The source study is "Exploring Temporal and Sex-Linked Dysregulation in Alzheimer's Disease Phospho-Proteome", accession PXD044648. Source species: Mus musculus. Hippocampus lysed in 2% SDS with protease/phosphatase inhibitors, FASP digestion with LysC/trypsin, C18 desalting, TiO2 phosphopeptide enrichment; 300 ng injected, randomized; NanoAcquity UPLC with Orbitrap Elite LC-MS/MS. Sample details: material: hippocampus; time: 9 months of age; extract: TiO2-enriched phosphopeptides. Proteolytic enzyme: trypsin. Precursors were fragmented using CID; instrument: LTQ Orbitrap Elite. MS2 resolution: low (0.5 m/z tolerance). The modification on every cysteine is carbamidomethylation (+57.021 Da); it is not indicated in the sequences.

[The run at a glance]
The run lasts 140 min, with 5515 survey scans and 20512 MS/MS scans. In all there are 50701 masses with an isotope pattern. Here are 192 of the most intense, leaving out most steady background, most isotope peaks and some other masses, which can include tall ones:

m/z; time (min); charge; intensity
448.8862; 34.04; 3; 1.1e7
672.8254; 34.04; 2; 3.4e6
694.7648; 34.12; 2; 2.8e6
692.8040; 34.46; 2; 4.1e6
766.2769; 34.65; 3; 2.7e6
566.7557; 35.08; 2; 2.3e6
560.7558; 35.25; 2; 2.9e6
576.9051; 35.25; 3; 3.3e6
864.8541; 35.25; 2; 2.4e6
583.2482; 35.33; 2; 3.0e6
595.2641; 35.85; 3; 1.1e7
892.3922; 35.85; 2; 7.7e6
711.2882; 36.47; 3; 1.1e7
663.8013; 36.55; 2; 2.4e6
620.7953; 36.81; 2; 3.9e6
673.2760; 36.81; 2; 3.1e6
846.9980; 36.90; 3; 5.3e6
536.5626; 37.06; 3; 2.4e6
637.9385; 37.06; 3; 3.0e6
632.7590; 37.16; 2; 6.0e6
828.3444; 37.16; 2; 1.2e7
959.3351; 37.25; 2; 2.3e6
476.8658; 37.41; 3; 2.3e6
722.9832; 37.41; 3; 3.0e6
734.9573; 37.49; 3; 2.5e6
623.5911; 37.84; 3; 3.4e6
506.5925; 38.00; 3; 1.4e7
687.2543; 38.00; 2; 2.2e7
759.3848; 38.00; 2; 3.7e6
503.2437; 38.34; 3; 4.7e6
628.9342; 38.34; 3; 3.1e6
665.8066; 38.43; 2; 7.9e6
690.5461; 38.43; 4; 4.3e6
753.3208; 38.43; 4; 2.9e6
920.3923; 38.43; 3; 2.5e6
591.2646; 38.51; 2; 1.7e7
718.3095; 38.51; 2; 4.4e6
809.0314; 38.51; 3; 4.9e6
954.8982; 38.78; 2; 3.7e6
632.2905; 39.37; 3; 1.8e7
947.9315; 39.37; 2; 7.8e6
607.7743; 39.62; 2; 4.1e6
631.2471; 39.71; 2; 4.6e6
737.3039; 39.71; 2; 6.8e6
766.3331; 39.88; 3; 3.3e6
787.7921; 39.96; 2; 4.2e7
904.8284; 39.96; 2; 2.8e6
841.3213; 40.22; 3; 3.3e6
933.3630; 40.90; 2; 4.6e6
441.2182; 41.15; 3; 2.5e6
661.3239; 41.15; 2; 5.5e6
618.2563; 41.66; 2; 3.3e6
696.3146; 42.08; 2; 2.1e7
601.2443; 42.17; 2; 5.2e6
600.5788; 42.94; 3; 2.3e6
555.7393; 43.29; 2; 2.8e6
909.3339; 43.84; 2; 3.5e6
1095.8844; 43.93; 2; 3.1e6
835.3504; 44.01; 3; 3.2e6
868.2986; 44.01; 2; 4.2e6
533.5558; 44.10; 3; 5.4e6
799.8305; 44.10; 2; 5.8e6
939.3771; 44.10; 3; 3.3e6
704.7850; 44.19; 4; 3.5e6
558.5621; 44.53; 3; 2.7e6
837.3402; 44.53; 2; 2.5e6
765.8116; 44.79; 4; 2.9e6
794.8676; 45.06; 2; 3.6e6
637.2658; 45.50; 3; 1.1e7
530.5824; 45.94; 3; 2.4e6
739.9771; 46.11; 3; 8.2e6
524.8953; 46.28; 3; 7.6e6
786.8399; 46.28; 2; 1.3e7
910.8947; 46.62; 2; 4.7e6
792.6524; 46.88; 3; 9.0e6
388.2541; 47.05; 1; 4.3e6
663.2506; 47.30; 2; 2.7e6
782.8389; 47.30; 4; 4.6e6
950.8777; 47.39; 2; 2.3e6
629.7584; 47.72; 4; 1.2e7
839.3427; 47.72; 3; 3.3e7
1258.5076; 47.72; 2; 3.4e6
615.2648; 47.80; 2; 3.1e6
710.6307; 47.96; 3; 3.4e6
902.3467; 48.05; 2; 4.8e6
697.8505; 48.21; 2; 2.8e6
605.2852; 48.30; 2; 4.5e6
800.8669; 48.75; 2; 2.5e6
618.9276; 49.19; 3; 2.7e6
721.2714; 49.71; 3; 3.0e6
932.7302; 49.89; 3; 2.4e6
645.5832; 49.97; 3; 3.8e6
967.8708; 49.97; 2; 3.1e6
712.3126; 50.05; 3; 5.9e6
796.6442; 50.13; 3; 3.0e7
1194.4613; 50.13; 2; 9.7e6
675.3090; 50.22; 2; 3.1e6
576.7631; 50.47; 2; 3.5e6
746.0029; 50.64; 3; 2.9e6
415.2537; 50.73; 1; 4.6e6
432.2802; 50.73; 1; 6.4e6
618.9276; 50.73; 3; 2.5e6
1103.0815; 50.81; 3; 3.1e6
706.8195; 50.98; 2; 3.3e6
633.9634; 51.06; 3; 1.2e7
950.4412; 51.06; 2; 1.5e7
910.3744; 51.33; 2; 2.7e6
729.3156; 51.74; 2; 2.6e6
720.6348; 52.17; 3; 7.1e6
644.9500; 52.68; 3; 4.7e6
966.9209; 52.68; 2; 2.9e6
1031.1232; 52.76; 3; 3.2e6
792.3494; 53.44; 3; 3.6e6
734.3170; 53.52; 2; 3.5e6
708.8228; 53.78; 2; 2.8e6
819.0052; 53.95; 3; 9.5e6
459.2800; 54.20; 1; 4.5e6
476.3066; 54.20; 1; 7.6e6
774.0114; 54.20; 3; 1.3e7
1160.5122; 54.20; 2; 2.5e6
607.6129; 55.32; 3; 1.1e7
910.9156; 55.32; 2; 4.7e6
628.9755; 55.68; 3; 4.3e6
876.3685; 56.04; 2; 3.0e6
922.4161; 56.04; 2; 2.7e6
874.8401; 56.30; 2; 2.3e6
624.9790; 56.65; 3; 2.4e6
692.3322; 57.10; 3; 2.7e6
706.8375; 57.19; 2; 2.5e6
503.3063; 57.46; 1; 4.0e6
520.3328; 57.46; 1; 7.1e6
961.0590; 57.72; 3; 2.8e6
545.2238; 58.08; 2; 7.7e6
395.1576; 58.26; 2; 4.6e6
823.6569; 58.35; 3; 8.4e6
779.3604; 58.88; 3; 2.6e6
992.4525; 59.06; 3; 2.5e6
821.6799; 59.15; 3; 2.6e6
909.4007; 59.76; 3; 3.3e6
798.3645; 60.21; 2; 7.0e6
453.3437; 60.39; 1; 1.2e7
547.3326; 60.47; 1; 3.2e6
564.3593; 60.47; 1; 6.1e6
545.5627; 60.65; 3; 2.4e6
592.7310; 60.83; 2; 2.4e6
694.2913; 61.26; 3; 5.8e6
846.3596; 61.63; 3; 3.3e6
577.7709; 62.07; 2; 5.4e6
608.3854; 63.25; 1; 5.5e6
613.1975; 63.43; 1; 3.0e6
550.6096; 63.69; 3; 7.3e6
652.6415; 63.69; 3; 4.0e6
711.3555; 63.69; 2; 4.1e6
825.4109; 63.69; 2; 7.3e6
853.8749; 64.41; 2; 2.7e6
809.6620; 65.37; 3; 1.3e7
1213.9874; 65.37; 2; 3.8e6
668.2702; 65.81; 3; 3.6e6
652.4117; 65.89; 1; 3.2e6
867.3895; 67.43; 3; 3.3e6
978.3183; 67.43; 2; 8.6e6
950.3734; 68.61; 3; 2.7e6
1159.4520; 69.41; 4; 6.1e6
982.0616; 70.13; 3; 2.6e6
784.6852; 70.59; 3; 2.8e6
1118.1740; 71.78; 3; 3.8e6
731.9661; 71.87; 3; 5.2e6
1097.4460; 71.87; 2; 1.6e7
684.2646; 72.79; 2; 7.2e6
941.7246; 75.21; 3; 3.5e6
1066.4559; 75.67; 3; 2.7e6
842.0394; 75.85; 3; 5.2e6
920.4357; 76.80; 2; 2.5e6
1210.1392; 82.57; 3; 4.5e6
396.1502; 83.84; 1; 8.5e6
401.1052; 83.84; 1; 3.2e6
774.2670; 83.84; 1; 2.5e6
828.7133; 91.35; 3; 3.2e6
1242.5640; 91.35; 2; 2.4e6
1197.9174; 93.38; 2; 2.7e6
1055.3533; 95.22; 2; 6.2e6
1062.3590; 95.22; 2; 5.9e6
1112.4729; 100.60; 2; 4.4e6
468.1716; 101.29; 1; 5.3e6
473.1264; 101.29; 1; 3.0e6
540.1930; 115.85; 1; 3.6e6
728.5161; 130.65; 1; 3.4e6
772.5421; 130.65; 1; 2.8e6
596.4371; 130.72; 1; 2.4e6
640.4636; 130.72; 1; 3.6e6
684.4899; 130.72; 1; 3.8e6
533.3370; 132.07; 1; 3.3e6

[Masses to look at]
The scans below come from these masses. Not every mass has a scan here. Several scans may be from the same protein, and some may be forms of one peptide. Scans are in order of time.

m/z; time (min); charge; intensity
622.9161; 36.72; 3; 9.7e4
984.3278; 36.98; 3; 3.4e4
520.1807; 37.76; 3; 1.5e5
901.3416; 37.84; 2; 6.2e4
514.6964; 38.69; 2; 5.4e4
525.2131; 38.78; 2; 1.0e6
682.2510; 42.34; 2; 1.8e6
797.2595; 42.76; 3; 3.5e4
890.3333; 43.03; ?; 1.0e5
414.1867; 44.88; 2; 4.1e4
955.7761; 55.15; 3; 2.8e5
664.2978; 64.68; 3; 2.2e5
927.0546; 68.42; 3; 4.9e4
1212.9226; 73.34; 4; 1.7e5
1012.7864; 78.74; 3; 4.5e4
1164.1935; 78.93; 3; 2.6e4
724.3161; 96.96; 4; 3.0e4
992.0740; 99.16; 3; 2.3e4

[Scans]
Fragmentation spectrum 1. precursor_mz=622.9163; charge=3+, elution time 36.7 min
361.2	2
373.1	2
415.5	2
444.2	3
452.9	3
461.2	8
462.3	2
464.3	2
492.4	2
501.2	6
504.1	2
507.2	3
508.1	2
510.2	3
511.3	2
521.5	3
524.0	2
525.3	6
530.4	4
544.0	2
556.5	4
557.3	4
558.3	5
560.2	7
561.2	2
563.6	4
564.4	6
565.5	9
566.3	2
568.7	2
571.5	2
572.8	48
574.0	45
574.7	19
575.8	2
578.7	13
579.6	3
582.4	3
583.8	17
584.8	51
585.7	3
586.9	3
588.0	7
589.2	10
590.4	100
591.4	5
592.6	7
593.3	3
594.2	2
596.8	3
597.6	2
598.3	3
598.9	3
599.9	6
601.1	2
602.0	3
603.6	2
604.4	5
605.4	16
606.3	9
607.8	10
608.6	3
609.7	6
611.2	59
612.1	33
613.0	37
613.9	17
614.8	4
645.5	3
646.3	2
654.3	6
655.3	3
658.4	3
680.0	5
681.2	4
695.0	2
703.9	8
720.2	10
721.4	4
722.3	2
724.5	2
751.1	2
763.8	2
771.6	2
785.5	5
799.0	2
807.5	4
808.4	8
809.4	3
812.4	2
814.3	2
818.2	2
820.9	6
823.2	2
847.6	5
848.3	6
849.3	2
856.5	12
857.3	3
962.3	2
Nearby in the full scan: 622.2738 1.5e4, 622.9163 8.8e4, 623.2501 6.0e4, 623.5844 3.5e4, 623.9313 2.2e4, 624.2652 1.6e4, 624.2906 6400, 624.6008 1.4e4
Best candidate: NHRESNS[+79.9663]NQCVYAAH
Estimated probability: 0.95
Alternative assignments: NHRES[+79.9663]NSNQCVYAAH 0.05
These differ only in where the modification sits.
Fragments explained for the first candidate: 525.3 is b9-98^2; 560.2 is y5; 561.2 is y5 iso1; 565.5 is y9^2 or b9-18^2; 590.4 is prec-98^3; 605.4 is b10-98^2; 720.2 is y6; 721.4 is y6 iso1; 848.3 is y7; 849.3 is y7 iso1; 856.5 is b14^2; 962.3 is y8

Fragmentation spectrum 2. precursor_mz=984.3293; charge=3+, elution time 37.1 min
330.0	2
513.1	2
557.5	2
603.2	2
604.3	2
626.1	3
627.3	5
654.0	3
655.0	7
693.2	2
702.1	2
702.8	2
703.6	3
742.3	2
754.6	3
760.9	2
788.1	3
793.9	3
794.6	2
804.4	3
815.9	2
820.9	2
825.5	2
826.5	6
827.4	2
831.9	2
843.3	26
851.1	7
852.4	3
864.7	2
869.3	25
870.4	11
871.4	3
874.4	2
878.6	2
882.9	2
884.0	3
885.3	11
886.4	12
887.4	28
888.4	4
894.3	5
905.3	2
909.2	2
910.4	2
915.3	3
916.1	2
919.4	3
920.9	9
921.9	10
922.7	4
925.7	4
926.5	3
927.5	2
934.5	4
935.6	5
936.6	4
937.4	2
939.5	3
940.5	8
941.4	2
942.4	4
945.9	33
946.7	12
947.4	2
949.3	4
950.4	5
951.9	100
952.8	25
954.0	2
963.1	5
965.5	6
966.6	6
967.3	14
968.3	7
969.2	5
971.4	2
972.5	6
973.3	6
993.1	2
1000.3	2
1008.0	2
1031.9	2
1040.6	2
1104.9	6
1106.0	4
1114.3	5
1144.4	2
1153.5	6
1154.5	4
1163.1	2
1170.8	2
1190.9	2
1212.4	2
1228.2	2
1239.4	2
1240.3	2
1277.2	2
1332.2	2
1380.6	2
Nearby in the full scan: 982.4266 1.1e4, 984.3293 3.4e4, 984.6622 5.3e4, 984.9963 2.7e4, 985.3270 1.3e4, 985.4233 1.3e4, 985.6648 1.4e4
Best candidate: not identified

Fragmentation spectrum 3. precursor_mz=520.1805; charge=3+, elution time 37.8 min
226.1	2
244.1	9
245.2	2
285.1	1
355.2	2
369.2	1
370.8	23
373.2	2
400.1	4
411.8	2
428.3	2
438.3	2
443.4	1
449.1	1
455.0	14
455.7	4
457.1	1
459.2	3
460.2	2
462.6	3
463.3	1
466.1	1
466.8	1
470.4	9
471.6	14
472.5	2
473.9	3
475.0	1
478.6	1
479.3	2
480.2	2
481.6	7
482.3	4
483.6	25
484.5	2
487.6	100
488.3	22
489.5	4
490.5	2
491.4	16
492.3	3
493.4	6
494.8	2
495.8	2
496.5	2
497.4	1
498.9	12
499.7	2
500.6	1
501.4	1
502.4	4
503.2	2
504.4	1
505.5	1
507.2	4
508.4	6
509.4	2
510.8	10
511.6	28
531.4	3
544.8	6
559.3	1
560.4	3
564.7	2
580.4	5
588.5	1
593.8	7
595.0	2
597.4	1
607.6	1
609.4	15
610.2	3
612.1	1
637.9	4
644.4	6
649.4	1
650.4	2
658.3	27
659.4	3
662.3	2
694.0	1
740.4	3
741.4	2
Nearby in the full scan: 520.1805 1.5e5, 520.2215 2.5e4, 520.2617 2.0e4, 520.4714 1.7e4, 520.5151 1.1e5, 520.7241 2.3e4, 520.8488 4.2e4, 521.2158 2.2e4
Best candidate: M[+15.9949]HDS[+79.9663]HLS[+79.9663]SDEPK
Estimated probability: 0.55
Alternative assignments: M[+15.9949]HDS[+79.9663]HLSS[+79.9663]DEPK 0.30; M[+15.9949]HDSHLS[+79.9663]S[+79.9663]DEPK 0.10
These differ only in where the modification sits.
Fragments explained for the first candidate: 244.1 is y2; 400.1 is b3; 471.6 is b11^3 or y11^3; 483.6 is b7-18^2; 487.6 is prec-98^3; 488.3 is y4; 489.5 is y4 iso1; 531.4 is y9-98^2; 544.8 is b9-98^2; 580.4 is y9^2; 593.8 is b9^2; 609.4 is b10-98^2; 637.9 is y10^2; 658.3 is b10^2

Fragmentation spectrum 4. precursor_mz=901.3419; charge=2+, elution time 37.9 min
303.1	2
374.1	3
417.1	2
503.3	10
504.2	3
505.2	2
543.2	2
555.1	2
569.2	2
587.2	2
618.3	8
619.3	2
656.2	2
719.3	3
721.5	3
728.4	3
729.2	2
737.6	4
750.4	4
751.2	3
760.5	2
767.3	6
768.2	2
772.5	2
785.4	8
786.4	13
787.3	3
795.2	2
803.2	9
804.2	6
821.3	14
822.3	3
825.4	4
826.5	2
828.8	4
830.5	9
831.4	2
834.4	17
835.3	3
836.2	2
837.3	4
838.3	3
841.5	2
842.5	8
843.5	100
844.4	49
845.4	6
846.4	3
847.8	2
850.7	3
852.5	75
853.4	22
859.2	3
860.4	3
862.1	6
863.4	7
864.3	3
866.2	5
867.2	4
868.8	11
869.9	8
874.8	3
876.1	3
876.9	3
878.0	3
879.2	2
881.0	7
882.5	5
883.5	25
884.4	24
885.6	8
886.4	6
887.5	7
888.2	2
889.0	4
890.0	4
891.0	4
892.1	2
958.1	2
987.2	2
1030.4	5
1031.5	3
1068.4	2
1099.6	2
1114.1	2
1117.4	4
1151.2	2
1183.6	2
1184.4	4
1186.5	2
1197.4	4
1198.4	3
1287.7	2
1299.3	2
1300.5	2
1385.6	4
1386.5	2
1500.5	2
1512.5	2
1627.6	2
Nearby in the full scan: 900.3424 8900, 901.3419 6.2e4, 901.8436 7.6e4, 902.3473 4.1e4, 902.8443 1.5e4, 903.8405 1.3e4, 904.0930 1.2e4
Best candidate: TEADSTS[+79.9663]EGPEDEAQR
Estimated probability: 0.85
Alternative assignments: TEADST[+79.9663]SEGPEDEAQR 0.10
These differ only in where the modification sits.
Fragments explained for the first candidate: 417.1 is b4; 503.3 is y4; 587.2 is b6-18; 618.3 is y5; 619.3 is y5 iso1; 786.4 is y14^2; 803.2 is b8-98; 852.5 is prec-98^2; 883.5 is y8-18 or b8-18; 1030.4 is y9; 1031.5 is y9 iso1; 1099.6 is y10-98; 1184.4 is b11; 1197.4 is y10; 1198.4 is y10 iso1; 1287.7 is y12-98; 1385.6 is y12; 1386.5 is y12 iso1; 1500.5 is y13; 1627.6 is b15

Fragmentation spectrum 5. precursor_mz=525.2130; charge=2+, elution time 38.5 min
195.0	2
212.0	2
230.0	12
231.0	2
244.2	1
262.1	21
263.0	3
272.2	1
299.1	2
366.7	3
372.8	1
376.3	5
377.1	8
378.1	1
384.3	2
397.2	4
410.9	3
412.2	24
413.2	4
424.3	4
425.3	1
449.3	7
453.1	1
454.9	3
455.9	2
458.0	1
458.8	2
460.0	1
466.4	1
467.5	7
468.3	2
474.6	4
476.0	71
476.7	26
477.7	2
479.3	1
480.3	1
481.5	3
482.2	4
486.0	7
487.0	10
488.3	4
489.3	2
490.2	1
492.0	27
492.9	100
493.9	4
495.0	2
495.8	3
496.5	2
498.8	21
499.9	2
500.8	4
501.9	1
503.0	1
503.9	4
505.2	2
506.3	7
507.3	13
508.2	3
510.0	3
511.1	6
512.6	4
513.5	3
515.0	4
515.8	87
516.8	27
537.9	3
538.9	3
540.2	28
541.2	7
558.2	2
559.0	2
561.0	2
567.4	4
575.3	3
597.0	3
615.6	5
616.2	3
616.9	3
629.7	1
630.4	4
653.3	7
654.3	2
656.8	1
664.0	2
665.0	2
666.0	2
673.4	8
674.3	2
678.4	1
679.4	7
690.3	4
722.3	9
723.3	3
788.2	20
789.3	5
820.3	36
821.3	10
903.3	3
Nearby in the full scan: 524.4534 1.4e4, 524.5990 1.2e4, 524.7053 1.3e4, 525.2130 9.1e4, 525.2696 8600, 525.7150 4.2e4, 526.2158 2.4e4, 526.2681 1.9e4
Best candidate: TQS[+79.9663]IYDDK
Estimated probability: 0.99
Alternative assignments: none
Peaks accounted for: 230.0 is b2; 262.1 is y2; 299.1 is b3-98; 377.1 is y3; 378.1 is y3 iso1; 397.2 is b3; 412.2 is b4-98; 413.2 is b4-98 iso1; 476.0 is prec-98^2; 482.2 is a4; 515.8 is prec-18^2; 540.2 is y4; 541.2 is y4 iso1; 575.3 is b5-98; 653.3 is y5; 654.3 is y5 iso1; 690.3 is b6-98; 722.3 is y6-98; 723.3 is y6-98 iso1; 788.2 is b6; 789.3 is b6 iso1; 820.3 is y6; 821.3 is y6 iso1; 903.3 is b7

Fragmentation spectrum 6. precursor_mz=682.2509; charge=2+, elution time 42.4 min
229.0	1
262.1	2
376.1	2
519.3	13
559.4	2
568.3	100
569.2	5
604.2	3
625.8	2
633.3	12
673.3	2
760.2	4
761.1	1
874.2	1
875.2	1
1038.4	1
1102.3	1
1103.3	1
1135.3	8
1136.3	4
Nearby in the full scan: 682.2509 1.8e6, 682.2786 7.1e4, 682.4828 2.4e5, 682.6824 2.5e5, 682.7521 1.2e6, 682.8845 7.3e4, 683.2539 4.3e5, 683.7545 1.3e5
Best candidate: LDPYDSS[+79.9663]EDDK
Estimated probability: 0.55
Alternative assignments: LDPYDS[+79.9663]SEDDK 0.40
These differ only in where the modification sits.
Fragments explained for the first candidate: 229.0 is b2; 262.1 is y2; 519.3 is y9-98^2; 568.3 is y9^2; 604.2 is b5; 625.8 is y10^2; 633.3 is prec-98^2; 1102.3 is b9; 1103.3 is b9 iso1; 1135.3 is y9; 1136.3 is y9 iso1

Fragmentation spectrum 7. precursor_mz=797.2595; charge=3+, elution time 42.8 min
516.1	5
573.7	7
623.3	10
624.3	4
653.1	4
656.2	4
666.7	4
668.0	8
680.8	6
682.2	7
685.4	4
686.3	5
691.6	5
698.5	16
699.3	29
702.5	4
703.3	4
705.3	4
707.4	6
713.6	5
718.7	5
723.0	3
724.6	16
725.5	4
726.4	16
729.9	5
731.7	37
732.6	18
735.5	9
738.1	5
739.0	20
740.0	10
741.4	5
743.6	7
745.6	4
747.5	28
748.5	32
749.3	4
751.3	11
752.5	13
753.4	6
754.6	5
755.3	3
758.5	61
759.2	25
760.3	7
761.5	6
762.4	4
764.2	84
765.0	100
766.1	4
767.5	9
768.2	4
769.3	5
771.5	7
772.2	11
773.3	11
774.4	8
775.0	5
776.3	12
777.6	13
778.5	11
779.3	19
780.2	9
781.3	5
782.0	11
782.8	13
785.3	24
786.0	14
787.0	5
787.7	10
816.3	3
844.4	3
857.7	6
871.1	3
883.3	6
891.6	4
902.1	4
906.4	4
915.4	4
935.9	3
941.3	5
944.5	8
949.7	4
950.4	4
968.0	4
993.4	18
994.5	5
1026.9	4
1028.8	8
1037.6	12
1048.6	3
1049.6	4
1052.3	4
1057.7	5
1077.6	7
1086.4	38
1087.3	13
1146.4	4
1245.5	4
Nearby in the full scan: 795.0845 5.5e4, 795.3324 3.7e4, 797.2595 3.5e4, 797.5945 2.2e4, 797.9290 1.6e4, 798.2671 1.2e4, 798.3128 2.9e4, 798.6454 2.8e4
Best candidate: AFGESS[+79.9663]TESDEDEEEGCS[+79.9663]HK
Estimated probability: 0.35
Alternative assignments: AFGESST[+79.9663]ESDEDEEEGCS[+79.9663]HK 0.30; AFGES[+79.9663]STESDEDEEEGCS[+79.9663]HK 0.15
These differ only in where the modification sits.
Fragments explained for the first candidate: 699.3 is y6-98; 748.5 is b14-98^2; 751.3 is y12^2; 765.0 is prec-98^3; 779.3 is y6-18; 780.2 is y6-18 iso1; 944.5 is y16-98^2; 993.4 is y16^2 or b10-98; 1086.4 is y18^2

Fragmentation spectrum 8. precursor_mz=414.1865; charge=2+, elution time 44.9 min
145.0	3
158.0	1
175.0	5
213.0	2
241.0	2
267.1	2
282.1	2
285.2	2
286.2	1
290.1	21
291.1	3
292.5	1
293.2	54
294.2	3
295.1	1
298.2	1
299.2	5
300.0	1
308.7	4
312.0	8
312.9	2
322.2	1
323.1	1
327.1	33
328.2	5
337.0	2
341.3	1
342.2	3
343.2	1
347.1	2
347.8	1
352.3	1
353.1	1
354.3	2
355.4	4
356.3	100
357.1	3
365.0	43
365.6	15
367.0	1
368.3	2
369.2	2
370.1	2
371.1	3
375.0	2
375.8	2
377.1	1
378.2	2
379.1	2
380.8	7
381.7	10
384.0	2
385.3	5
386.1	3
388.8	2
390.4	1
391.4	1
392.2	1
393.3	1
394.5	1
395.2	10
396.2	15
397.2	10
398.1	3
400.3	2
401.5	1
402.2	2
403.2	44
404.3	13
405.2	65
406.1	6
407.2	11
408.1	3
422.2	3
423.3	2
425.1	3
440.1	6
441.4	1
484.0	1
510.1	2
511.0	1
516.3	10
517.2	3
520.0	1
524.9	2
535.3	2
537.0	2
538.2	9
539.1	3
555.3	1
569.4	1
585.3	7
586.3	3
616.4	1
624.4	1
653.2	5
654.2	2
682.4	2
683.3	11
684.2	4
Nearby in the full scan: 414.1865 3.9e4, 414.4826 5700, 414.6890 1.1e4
Best candidate: GSS[+79.9663]LLDR
Estimated probability: 0.95
Alternative assignments: none
Peaks accounted for: 145.0 is b2; 175.0 is y1; 290.1 is y2; 293.2 is y5-98^2; 312.0 is b3; 327.1 is b4-98; 365.0 is prec-98^2; 403.2 is y3; 404.3 is y3 iso1; 405.2 is prec-18^2; 407.2 is b4-18; 408.1 is b4-18 iso1; 425.1 is b4; 440.1 is b5-98; 516.3 is y4; 517.2 is y4 iso1; 538.2 is b5; 539.1 is b5 iso1; 585.3 is y5-98; 586.3 is y5-98 iso1; 653.2 is b6; 654.2 is b6 iso1; 683.3 is y5; 684.2 is y5 iso1

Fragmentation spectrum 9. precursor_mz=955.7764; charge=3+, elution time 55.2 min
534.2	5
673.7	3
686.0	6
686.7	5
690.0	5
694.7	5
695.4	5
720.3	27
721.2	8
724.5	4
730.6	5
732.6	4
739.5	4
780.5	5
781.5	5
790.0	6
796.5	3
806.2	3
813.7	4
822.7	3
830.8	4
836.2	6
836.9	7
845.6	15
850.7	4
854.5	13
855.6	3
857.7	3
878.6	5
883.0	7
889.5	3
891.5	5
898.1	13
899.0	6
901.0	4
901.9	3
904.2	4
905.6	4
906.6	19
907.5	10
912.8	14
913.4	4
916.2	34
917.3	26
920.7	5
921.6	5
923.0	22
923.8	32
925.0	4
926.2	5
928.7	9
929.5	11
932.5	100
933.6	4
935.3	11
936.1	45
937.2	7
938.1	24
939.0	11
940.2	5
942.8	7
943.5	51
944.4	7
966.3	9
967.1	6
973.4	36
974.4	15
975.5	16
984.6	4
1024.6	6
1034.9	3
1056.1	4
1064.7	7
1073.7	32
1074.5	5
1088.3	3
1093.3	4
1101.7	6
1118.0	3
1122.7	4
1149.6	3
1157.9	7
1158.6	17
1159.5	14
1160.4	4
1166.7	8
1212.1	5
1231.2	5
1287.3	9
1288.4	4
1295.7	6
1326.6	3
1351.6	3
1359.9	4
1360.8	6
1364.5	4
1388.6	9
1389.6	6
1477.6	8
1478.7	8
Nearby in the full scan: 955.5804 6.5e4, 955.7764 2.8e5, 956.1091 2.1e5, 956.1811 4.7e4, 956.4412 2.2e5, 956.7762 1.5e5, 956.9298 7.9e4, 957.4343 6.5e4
Best candidate: LTVENS[+79.9663]PKQETGITEGQGPVGEEEEK
Estimated probability: 0.90
Alternative assignments: none
Peaks accounted for: 534.2 is y4; 720.3 is y6; 721.2 is y6 iso1; 854.5 is b15^2; 898.1 is b17-98^2; 916.2 is y8; 932.5 is b8-17; 933.6 is b8-17 iso1; 938.1 is b17-18^2; 966.3 is b18-18^2; 973.4 is y9; 974.4 is y9 iso1; 1073.7 is b20^2; 1158.6 is y11; 1159.5 is y11 iso1; 1287.3 is y12 or b24-17^2; 1364.5 is b12; 1388.6 is y13; 1389.6 is y13 iso1; 1477.6 is b13; 1478.7 is b13 iso1

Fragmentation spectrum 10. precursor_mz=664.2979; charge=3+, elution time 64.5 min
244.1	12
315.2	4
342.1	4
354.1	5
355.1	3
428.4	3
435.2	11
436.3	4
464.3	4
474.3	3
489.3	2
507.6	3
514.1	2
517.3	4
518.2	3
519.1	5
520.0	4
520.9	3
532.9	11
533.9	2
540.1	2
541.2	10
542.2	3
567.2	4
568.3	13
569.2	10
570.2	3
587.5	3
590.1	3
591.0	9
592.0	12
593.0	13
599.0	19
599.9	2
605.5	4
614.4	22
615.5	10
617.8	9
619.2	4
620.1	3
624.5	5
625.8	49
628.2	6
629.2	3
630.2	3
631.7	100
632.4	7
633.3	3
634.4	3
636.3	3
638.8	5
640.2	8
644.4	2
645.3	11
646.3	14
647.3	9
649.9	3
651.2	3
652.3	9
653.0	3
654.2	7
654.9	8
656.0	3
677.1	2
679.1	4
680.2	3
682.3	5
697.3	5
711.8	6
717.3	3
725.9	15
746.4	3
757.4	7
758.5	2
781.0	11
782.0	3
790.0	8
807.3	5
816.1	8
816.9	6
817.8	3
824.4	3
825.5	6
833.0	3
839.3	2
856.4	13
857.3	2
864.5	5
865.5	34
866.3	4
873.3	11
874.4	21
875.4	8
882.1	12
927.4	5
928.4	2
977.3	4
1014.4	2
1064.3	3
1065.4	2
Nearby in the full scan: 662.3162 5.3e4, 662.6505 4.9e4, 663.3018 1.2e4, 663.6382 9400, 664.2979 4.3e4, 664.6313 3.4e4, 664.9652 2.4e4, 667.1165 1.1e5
Best candidate: VEQALSEVASS[+79.9663]LQS[+79.9663]SAPK
Estimated probability: 0.65
Alternative assignments: VEQALSEVASS[+79.9663]LQSS[+79.9663]APK 0.20; VEQALSEVAS[+79.9663]SLQS[+79.9663]SAPK 0.10
These differ only in where the modification sits.
Fragments explained for the first candidate: 244.1 is y2; 532.9 is y9^2; 541.2 is b5; 568.3 is y10^2; 591.0 is b11^2; 599.0 is b12-98^2; 617.8 is y11^2; 628.2 is b6; 631.7 is prec-98^3; 697.3 is y6; 725.9 is y13^2; 757.4 is b7; 758.5 is b7 iso1; 856.4 is b8; 857.3 is b8 iso1; 865.5 is b16-18^2; 874.4 is b16^2; 882.1 is y16^2; 927.4 is b9; 928.4 is b9 iso1; 977.3 is y8; 1014.4 is b10; 1064.3 is y9; 1065.4 is y9 iso1

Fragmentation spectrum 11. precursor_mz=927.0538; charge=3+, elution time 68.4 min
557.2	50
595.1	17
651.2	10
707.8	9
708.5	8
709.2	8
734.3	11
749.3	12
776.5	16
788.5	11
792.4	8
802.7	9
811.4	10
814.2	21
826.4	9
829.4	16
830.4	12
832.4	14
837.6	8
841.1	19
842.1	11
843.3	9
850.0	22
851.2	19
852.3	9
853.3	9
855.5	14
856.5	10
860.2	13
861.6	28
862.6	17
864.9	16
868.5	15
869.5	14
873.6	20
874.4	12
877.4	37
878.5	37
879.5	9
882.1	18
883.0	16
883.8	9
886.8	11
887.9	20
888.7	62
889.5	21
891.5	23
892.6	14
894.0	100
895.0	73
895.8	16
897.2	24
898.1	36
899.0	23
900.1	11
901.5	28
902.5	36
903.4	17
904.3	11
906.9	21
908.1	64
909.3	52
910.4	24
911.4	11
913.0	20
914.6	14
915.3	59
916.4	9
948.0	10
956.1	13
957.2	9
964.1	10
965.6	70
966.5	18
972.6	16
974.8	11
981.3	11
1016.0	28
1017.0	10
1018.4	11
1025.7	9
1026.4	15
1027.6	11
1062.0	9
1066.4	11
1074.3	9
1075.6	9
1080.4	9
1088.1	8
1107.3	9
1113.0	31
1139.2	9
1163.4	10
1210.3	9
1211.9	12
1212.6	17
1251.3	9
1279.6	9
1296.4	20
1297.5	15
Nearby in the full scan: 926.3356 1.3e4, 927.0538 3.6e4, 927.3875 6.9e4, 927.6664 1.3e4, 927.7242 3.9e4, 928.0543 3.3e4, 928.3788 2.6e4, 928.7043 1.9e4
Best candidate: ENIPTPALES[+79.9663]TES[+79.9663]SNTTIEDEDVK
Estimated probability: 0.10
Alternative assignments: ENIPTPALES[+79.9663]TESS[+79.9663]NTTIEDEDVK 0.10; ENIPT[+79.9663]PALES[+79.9663]TESSNTTIEDEDVK 0.10; ENIPT[+79.9663]PALESTES[+79.9663]SNTTIEDEDVK 0.10
These differ only in where the modification sits.
Fragments explained for the first candidate: 734.3 is y6; 894.0 is prec-98^3; 908.1 is y15^2; 965.6 is b9; 966.5 is b9 iso1; 972.6 is y16^2; 1088.1 is b19^2; 1113.0 is y19^2; 1210.3 is b21^2

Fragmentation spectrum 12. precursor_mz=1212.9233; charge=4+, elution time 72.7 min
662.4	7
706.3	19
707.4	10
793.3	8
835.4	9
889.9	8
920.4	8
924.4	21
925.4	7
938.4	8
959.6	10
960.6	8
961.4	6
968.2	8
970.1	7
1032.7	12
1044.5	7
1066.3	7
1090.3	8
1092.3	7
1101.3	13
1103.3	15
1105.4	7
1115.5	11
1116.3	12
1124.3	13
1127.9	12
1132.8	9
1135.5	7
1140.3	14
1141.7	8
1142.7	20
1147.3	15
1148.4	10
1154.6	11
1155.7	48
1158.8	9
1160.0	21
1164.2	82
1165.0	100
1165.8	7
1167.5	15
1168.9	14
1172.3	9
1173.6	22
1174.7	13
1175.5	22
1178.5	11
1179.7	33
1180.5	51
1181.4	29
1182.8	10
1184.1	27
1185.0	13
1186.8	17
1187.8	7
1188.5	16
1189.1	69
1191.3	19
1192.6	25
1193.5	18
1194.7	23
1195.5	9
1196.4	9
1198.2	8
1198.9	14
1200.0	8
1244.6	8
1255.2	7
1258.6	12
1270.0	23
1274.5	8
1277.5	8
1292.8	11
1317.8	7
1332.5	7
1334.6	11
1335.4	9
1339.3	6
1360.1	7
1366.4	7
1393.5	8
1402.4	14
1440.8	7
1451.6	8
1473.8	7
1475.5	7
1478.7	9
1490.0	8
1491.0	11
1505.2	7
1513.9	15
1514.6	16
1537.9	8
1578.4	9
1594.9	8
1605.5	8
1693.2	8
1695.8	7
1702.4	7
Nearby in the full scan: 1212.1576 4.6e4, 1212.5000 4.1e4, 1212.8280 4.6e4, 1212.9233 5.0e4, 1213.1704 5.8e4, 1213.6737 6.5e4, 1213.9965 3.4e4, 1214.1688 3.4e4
Best candidate: no peptide assigned

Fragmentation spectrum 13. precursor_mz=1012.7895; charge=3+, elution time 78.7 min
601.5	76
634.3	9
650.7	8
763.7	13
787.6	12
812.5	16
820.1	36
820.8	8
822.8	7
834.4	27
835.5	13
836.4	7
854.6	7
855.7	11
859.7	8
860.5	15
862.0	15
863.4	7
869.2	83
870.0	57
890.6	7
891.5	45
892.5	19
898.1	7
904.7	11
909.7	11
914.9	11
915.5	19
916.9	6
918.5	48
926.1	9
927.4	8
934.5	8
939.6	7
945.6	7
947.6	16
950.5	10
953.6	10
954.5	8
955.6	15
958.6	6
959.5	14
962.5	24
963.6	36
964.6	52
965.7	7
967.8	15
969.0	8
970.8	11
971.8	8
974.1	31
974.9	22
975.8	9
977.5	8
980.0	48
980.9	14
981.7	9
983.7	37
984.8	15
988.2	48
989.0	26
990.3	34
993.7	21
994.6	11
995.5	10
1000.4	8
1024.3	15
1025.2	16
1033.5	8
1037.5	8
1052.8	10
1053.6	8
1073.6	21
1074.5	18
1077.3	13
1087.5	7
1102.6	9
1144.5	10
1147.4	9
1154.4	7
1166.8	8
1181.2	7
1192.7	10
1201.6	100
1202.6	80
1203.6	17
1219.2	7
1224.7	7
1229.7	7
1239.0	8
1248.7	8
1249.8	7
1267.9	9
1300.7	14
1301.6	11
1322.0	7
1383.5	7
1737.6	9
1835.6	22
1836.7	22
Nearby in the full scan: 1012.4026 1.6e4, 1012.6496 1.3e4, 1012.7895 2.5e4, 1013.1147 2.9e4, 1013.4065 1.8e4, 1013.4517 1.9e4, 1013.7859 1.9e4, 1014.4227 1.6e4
Best candidate: YAAS[+79.9663]DS[+79.9663]EPERDELLVPAAAGPYATVQR
Estimated probability: 0.90
Alternative assignments: none
Peaks accounted for: 601.5 is y12^2; 812.5 is b13^2; 820.1 is b14-98^2; 834.4 is y7; 835.5 is y7 iso1; 855.7 is y23^3; 869.2 is b14^2 or b15-98^2; 891.5 is y8; 892.5 is y8 iso1; 918.5 is b15^2; 953.6 is b17-98^2; 962.5 is y9; 980.0 is prec-98^3; 1033.5 is y10; 1073.6 is b19^2; 1077.3 is y20^2; 1087.5 is y11-17; 1201.6 is y12; 1202.6 is y12 iso1; 1300.7 is y13; 1301.6 is y13 iso1; 1835.6 is b15; 1836.7 is b15 iso1

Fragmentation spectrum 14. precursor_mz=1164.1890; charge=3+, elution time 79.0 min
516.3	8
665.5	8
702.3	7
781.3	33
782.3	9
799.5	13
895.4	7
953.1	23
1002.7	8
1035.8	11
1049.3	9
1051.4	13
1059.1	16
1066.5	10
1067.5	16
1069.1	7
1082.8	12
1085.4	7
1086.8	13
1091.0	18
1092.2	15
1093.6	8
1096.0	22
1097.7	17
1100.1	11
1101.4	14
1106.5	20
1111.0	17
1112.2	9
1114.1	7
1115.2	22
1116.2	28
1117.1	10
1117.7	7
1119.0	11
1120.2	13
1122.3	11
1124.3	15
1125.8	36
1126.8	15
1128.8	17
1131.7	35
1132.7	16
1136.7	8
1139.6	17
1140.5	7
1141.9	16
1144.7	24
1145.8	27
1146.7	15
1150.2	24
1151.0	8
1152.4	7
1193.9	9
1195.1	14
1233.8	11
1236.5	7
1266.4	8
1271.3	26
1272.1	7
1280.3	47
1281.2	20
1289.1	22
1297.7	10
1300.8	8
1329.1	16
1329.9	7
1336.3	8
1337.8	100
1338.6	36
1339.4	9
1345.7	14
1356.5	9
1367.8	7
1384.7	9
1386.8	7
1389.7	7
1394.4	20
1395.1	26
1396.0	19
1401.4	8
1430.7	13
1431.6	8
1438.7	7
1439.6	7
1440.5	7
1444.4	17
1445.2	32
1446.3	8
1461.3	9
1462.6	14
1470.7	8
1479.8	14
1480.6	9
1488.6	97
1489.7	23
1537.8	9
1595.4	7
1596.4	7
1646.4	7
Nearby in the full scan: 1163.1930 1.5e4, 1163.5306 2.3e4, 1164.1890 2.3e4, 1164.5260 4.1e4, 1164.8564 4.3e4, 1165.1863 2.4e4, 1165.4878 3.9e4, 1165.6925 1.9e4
Best candidate: TVTDVSTIDGNAAELVSGRPLS[+79.9663]DTTEPSS[+79.9663]PEGK
Estimated probability: 0.20
Alternative assignments: TVTDVSTIDGNAAELVSGRPLSDTT[+79.9663]EPSS[+79.9663]PEGK 0.20; TVTDVSTIDGNAAELVSGRPLSDT[+79.9663]TEPSS[+79.9663]PEGK 0.15; TVTDVSTIDGNAAELVSGRPLS[+79.9663]DTTEPS[+79.9663]SPEGK 0.10
These differ only in where the modification sits.
Fragments explained for the first candidate: 516.3 is b5; 781.3 is y7; 782.3 is y7 iso1; 799.5 is b8-18; 953.1 is y17^2; 1002.7 is y18^2; 1049.3 is b21^2; 1059.1 is y19^2; 1085.4 is b11-18; 1131.7 is prec-98^3; 1280.3 is y24^2; 1337.8 is y25^2; 1394.4 is y12 or y26^2; 1438.7 is b28-18^2; 1470.7 is b15-17; 1488.6 is y28^2 or y29-98^2; 1537.8 is y29^2

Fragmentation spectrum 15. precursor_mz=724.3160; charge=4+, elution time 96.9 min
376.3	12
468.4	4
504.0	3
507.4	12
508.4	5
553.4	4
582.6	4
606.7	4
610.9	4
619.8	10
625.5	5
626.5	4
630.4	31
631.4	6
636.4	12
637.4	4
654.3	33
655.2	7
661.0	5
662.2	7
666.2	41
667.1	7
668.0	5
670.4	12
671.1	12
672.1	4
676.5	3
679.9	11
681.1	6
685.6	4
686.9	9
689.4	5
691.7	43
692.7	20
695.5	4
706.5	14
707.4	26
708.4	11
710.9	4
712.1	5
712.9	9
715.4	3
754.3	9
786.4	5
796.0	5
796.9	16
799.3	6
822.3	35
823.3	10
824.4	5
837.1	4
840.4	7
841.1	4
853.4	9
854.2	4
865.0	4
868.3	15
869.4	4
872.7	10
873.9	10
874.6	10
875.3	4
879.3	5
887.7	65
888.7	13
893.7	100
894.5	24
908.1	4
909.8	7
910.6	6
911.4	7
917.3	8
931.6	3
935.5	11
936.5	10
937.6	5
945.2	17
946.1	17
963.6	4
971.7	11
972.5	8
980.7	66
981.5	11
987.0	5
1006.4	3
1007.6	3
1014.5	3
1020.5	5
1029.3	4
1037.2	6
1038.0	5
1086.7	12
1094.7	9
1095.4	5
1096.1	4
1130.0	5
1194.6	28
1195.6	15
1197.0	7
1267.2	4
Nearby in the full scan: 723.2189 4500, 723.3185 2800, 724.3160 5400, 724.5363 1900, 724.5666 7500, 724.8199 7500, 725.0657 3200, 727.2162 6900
Best candidate: SEPSSPDHGSS[+79.9663]AIEQDLAALDAEMTQK
Estimated probability: 0.45
Alternative assignments: S[+79.9663]EPSSPDHGSSAIEQDLAALDAEMTQK 0.25; SEPSS[+79.9663]PDHGSSAIEQDLAALDAEMTQK 0.20; SEPS[+79.9663]SPDHGSSAIEQDLAALDAEMTQK 0.05
These differ only in where the modification sits.
Fragments explained for the first candidate: 376.3 is y3; 507.4 is y4; 508.4 is y4 iso1; 636.4 is y5; 637.4 is y5 iso1; 689.4 is y6-18; 707.4 is y6; 708.4 is y6 iso1; 822.3 is y7; 823.3 is y7 iso1; 893.7 is y25^3; 931.6 is b19-98^2; 935.5 is y8; 945.2 is b18^2; 971.7 is b19-18^2; 980.7 is b19^2; 1094.7 is b21^2; 1130.0 is b22^2; 1194.6 is b23^2

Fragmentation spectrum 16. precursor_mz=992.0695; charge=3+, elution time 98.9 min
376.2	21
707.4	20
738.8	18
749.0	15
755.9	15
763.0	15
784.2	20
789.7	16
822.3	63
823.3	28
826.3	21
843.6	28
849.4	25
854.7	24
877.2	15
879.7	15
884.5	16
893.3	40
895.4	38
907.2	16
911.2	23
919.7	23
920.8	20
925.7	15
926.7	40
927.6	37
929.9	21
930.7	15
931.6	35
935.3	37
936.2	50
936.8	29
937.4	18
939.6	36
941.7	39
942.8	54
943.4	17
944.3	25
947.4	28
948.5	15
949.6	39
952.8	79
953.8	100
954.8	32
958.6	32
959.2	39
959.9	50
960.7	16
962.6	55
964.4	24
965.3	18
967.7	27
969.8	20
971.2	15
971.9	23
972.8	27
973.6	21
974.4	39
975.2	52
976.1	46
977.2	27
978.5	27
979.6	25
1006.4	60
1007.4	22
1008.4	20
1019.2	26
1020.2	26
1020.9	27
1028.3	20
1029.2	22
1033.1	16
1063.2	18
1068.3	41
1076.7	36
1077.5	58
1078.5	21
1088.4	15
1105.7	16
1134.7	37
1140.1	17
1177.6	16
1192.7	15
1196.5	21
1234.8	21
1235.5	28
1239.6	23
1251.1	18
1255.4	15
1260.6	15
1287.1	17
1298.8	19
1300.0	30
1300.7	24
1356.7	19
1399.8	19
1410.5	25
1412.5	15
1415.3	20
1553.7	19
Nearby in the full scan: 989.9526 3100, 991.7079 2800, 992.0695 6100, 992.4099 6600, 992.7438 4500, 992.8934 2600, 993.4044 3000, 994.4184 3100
Best candidate: SEPSS[+79.9663]PDHGSS[+79.9663]AIEQDLAALDAEMTQK
Estimated probability: 0.25
Alternative assignments: SEPSS[+79.9663]PDHGS[+79.9663]SAIEQDLAALDAEMTQK 0.15; SEPS[+79.9663]S[+79.9663]PDHGSSAIEQDLAALDAEMTQK 0.10; S[+79.9663]EPSS[+79.9663]PDHGSSAIEQDLAALDAEMTQK 0.10
These differ only in where the modification sits.
Fragments explained for the first candidate: 376.2 is y3; 707.4 is y6; 822.3 is y7; 823.3 is y7 iso1; 893.3 is b16^2; 935.3 is y8; 936.2 is b18-98^2; 949.6 is b17^2; 959.9 is prec-98^3; 974.4 is b9; 1006.4 is y9; 1007.4 is y9 iso1; 1076.7 is b20^2; 1077.5 is y10; 1078.5 is y10 iso1; 1134.7 is b21^2; 1251.1 is b24-98^2; 1300.0 is b24^2; 1412.5 is b13

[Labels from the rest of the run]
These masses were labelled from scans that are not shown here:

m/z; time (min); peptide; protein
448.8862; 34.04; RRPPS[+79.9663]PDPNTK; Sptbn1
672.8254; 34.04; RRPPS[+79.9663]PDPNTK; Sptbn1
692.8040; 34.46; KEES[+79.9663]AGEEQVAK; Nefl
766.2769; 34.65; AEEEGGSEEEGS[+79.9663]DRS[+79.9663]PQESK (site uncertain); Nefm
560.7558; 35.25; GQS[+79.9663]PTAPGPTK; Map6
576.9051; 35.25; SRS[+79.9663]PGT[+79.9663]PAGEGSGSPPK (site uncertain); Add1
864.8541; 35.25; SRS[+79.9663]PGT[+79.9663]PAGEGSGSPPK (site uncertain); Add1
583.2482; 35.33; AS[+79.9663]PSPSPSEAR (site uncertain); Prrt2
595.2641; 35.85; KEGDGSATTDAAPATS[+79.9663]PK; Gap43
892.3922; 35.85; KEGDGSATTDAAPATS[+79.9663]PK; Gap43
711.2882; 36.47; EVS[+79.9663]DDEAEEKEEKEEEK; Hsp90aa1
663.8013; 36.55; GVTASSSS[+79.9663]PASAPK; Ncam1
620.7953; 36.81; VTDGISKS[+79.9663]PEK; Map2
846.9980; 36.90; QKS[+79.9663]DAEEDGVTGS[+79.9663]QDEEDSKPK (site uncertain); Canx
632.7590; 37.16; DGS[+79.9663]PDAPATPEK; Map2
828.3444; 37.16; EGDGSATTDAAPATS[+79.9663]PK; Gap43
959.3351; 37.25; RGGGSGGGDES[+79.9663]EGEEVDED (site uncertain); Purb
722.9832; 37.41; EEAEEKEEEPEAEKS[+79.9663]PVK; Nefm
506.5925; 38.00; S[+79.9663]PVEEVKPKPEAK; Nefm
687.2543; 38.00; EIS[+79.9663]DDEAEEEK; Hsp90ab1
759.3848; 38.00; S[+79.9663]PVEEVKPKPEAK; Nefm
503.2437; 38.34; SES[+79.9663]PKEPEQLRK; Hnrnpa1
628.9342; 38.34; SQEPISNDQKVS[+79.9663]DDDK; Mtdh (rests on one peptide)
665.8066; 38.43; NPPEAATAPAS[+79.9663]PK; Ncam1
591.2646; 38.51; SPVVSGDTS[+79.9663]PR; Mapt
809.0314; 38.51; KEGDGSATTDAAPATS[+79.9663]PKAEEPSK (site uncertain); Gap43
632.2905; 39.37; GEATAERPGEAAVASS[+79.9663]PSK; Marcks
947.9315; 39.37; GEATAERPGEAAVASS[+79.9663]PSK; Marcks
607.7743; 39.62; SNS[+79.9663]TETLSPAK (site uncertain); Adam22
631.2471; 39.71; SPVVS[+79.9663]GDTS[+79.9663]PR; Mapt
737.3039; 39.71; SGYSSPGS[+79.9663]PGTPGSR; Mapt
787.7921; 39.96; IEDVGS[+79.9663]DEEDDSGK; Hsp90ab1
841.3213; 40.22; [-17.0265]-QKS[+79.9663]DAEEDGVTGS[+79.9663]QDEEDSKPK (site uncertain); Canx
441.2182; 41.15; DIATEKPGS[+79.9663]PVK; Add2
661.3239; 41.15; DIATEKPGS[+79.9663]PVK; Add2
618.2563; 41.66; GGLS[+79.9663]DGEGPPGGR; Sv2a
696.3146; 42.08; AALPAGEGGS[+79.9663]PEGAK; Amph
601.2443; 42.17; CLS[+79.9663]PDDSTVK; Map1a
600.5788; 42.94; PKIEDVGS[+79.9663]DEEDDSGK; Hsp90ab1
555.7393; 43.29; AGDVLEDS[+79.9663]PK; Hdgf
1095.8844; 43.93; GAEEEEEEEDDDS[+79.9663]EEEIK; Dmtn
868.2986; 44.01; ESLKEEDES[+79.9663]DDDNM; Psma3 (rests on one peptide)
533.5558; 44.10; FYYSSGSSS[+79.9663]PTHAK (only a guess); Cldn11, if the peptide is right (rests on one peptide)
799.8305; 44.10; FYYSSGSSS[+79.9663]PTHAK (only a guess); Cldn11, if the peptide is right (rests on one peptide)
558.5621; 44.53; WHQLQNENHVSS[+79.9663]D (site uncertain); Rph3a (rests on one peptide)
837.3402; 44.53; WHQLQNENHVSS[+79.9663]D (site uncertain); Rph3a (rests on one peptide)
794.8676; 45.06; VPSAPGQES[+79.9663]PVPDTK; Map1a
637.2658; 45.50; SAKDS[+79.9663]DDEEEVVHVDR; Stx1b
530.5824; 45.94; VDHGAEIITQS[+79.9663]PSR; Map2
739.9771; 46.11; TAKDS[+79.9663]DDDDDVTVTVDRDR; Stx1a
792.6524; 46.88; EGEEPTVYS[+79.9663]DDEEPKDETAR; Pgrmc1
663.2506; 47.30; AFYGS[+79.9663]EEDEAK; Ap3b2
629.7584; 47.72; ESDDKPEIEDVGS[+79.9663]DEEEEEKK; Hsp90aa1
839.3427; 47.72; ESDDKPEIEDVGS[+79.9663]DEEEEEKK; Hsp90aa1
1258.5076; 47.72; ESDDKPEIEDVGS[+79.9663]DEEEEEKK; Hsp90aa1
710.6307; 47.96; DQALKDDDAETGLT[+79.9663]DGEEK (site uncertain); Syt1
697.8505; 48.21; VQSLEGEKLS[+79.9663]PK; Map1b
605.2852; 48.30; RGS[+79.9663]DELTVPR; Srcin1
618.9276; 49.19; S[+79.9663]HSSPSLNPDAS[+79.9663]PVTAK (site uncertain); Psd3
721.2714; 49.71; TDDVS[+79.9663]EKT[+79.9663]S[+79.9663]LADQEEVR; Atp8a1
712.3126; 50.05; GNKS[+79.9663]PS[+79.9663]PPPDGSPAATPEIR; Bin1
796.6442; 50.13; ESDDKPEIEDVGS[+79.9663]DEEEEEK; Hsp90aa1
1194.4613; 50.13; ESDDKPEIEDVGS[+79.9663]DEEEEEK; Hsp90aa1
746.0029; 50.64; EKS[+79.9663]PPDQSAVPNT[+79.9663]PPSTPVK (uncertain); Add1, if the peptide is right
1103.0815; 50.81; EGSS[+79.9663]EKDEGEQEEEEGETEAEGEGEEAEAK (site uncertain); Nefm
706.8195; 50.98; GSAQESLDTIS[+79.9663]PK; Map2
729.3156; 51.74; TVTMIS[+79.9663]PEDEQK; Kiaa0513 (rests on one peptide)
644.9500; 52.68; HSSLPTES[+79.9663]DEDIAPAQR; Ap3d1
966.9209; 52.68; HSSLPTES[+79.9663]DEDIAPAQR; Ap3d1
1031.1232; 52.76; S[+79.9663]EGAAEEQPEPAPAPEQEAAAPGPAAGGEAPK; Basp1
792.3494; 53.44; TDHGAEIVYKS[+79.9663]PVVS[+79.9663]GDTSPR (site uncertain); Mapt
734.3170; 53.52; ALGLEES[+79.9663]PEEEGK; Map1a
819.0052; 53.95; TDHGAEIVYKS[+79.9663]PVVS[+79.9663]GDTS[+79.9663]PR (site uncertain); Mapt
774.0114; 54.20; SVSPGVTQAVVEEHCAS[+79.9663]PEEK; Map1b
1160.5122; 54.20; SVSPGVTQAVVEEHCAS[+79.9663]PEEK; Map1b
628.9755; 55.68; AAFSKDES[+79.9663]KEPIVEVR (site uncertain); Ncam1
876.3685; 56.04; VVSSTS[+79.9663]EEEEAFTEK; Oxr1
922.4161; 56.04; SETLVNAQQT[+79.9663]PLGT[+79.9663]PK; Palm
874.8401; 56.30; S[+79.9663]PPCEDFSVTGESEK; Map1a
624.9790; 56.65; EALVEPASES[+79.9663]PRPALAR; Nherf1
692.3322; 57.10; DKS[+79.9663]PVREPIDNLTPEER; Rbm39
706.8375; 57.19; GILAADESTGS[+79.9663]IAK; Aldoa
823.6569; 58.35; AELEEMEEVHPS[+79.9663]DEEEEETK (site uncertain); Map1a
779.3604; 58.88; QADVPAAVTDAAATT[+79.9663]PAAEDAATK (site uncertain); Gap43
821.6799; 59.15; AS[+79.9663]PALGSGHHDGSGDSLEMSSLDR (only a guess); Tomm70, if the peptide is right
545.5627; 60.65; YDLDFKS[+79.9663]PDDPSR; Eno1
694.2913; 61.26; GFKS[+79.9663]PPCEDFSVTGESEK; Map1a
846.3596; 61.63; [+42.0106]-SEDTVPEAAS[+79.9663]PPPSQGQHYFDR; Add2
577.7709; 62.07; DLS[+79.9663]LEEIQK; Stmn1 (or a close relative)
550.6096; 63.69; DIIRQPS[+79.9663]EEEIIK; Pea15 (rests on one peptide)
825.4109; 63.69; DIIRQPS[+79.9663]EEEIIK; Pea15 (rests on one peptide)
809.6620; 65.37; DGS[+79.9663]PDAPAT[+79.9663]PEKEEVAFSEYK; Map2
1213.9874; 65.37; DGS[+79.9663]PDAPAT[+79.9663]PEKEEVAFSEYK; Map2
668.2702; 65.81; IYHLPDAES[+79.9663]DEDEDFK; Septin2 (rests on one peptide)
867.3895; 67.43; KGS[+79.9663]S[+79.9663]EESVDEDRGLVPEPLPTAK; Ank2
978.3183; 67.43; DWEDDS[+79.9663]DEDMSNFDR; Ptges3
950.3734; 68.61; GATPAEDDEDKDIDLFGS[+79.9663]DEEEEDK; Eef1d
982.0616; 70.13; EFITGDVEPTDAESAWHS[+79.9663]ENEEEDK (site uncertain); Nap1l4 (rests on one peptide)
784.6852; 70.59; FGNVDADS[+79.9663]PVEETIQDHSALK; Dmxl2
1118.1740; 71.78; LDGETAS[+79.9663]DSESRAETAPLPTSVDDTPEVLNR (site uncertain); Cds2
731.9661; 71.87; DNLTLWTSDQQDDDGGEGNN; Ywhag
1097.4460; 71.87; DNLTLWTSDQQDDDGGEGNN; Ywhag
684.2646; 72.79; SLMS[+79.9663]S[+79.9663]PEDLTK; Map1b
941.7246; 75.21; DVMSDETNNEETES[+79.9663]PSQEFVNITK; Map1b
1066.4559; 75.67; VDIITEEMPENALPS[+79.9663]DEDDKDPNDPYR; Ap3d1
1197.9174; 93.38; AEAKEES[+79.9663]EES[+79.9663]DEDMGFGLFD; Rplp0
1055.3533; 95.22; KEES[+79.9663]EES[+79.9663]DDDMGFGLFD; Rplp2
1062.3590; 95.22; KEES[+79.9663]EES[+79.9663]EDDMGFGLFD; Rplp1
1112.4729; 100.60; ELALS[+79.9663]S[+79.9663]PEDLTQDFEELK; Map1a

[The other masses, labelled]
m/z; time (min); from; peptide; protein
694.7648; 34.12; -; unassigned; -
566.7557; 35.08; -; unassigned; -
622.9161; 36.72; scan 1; NHRESNS[+79.9663]NQCVYAAH (site uncertain); Slc1a2
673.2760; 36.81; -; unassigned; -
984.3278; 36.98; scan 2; unassigned; -
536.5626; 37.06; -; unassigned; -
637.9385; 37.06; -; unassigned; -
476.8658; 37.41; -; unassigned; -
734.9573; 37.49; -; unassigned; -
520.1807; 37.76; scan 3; M[+15.9949]HDS[+79.9663]HLS[+79.9663]SDEPK (site uncertain); Slc1a2
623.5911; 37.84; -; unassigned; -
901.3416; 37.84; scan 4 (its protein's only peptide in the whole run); TEADSTS[+79.9663]EGPEDEAQR (site uncertain); Inf2 (rests on one peptide)
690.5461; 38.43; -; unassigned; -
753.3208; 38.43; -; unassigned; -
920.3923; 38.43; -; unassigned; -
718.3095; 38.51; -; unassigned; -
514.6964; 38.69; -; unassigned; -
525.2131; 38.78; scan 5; TQS[+79.9663]IYDDK; Slc1a2
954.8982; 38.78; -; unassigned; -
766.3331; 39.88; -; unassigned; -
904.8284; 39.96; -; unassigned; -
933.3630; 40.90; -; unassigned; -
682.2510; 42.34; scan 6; LDPYDSS[+79.9663]EDDK (site uncertain); Septin4
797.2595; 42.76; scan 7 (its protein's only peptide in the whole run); AFGESS[+79.9663]TESDEDEEEGCS[+79.9663]HK (only a guess); Ppp1r11, if the peptide is right (rests on one peptide)
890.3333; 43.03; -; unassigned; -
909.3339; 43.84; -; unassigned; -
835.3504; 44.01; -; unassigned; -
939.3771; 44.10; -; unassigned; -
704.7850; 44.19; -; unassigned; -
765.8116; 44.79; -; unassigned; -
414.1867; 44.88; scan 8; GSS[+79.9663]LLDR; Ttc7b (or a close relative)
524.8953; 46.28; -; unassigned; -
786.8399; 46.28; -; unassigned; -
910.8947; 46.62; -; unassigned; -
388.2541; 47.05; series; likely a PEG-type polymer or detergent, one of a series 44.026 Da apart in neutral mass; -
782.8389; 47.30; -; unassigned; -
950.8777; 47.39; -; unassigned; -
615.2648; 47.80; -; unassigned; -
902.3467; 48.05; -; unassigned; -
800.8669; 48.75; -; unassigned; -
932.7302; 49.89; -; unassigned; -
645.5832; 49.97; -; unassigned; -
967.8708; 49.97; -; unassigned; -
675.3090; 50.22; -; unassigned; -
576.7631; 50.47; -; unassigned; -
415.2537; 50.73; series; likely a PEG-type polymer or detergent, one of a series 44.026 Da apart in neutral mass; -
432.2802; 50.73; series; likely a PEG-type polymer or detergent, one of a series 44.026 Da apart in neutral mass; -
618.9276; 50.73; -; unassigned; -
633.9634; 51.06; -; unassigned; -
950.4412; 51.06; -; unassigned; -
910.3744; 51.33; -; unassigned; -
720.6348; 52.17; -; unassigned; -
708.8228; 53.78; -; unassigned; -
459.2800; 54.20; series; likely a PEG-type polymer or detergent, one of a series 44.026 Da apart in neutral mass; -
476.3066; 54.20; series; likely a PEG-type polymer or detergent, one of a series 44.026 Da apart in neutral mass; -
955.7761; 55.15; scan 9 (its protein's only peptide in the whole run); LTVENS[+79.9663]PKQETGITEGQGPVGEEEEK; Denr (rests on one peptide)
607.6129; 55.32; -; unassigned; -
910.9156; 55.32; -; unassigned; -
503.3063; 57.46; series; likely a PEG-type polymer or detergent, one of a series 44.026 Da apart in neutral mass; -
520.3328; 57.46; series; likely a PEG-type polymer or detergent, one of a series 44.026 Da apart in neutral mass; -
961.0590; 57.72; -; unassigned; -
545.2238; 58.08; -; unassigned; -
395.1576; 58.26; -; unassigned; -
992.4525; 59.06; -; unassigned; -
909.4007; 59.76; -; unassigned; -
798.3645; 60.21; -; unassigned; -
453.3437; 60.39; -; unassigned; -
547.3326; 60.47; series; likely a PEG-type polymer or detergent, one of a series 44.026 Da apart in neutral mass; -
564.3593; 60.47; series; likely a PEG-type polymer or detergent, one of a series 44.026 Da apart in neutral mass; -
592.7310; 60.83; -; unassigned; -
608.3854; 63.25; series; likely a PEG-type polymer or detergent, one of a series 44.026 Da apart in neutral mass; -
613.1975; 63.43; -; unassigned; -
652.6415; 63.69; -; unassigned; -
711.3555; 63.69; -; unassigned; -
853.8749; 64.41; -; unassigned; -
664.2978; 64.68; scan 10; VEQALSEVASS[+79.9663]LQS[+79.9663]SAPK (site uncertain); Ttc7b
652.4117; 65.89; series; likely a PEG-type polymer or detergent, one of a series 44.026 Da apart in neutral mass; -
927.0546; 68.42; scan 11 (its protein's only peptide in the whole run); ENIPTPALES[+79.9663]TES[+79.9663]SNTTIEDEDVK (only a guess); Camk2d, if the peptide is right (rests on one peptide)
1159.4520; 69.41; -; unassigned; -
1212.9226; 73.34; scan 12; unassigned; -
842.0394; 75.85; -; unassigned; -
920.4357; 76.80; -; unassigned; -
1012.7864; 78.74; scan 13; YAAS[+79.9663]DS[+79.9663]EPERDELLVPAAAGPYATVQR; Caskin1
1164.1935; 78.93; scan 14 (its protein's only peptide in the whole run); TVTDVSTIDGNAAELVSGRPLS[+79.9663]DTTEPSS[+79.9663]PEGK (only a guess); Pakap, if the peptide is right (rests on one peptide)
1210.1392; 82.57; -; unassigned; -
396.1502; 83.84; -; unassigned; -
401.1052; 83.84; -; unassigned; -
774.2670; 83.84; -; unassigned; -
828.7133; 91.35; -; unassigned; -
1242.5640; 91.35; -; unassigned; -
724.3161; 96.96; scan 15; SEPSSPDHGSS[+79.9663]AIEQDLAALDAEMTQK (site uncertain); Plcb1
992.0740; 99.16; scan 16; SEPSS[+79.9663]PDHGSS[+79.9663]AIEQDLAALDAEMTQK (only a guess); Plcb1, if the peptide is right
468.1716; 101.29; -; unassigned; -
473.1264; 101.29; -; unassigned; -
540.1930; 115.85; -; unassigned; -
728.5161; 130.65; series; likely a PEG-type polymer or detergent, one of a series 44.026 Da apart in neutral mass; -
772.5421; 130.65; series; likely a PEG-type polymer or detergent, one of a series 44.026 Da apart in neutral mass; -
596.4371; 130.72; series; likely a PEG-type polymer or detergent, one of a series 44.026 Da apart in neutral mass; -
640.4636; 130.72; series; likely a PEG-type polymer or detergent, one of a series 44.026 Da apart in neutral mass; -
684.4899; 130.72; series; likely a PEG-type polymer or detergent, one of a series 44.026 Da apart in neutral mass; -
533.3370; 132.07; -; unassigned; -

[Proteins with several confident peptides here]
- Scans 1, 3 and 5: 3 peptides of Excitatory amino acid transporter 2 (Slc1a2, P43006). These scans cover residues 18-29 and 518-540 of its 572 residues.
- Scans 8 and 10: 2 peptides of Tetratricopeptide repeat protein 7B (Ttc7b, E9Q6P5). These scans cover residues 628-634 and 668-685 of its 843 residues. 1 of the peptides could also come from a close relative.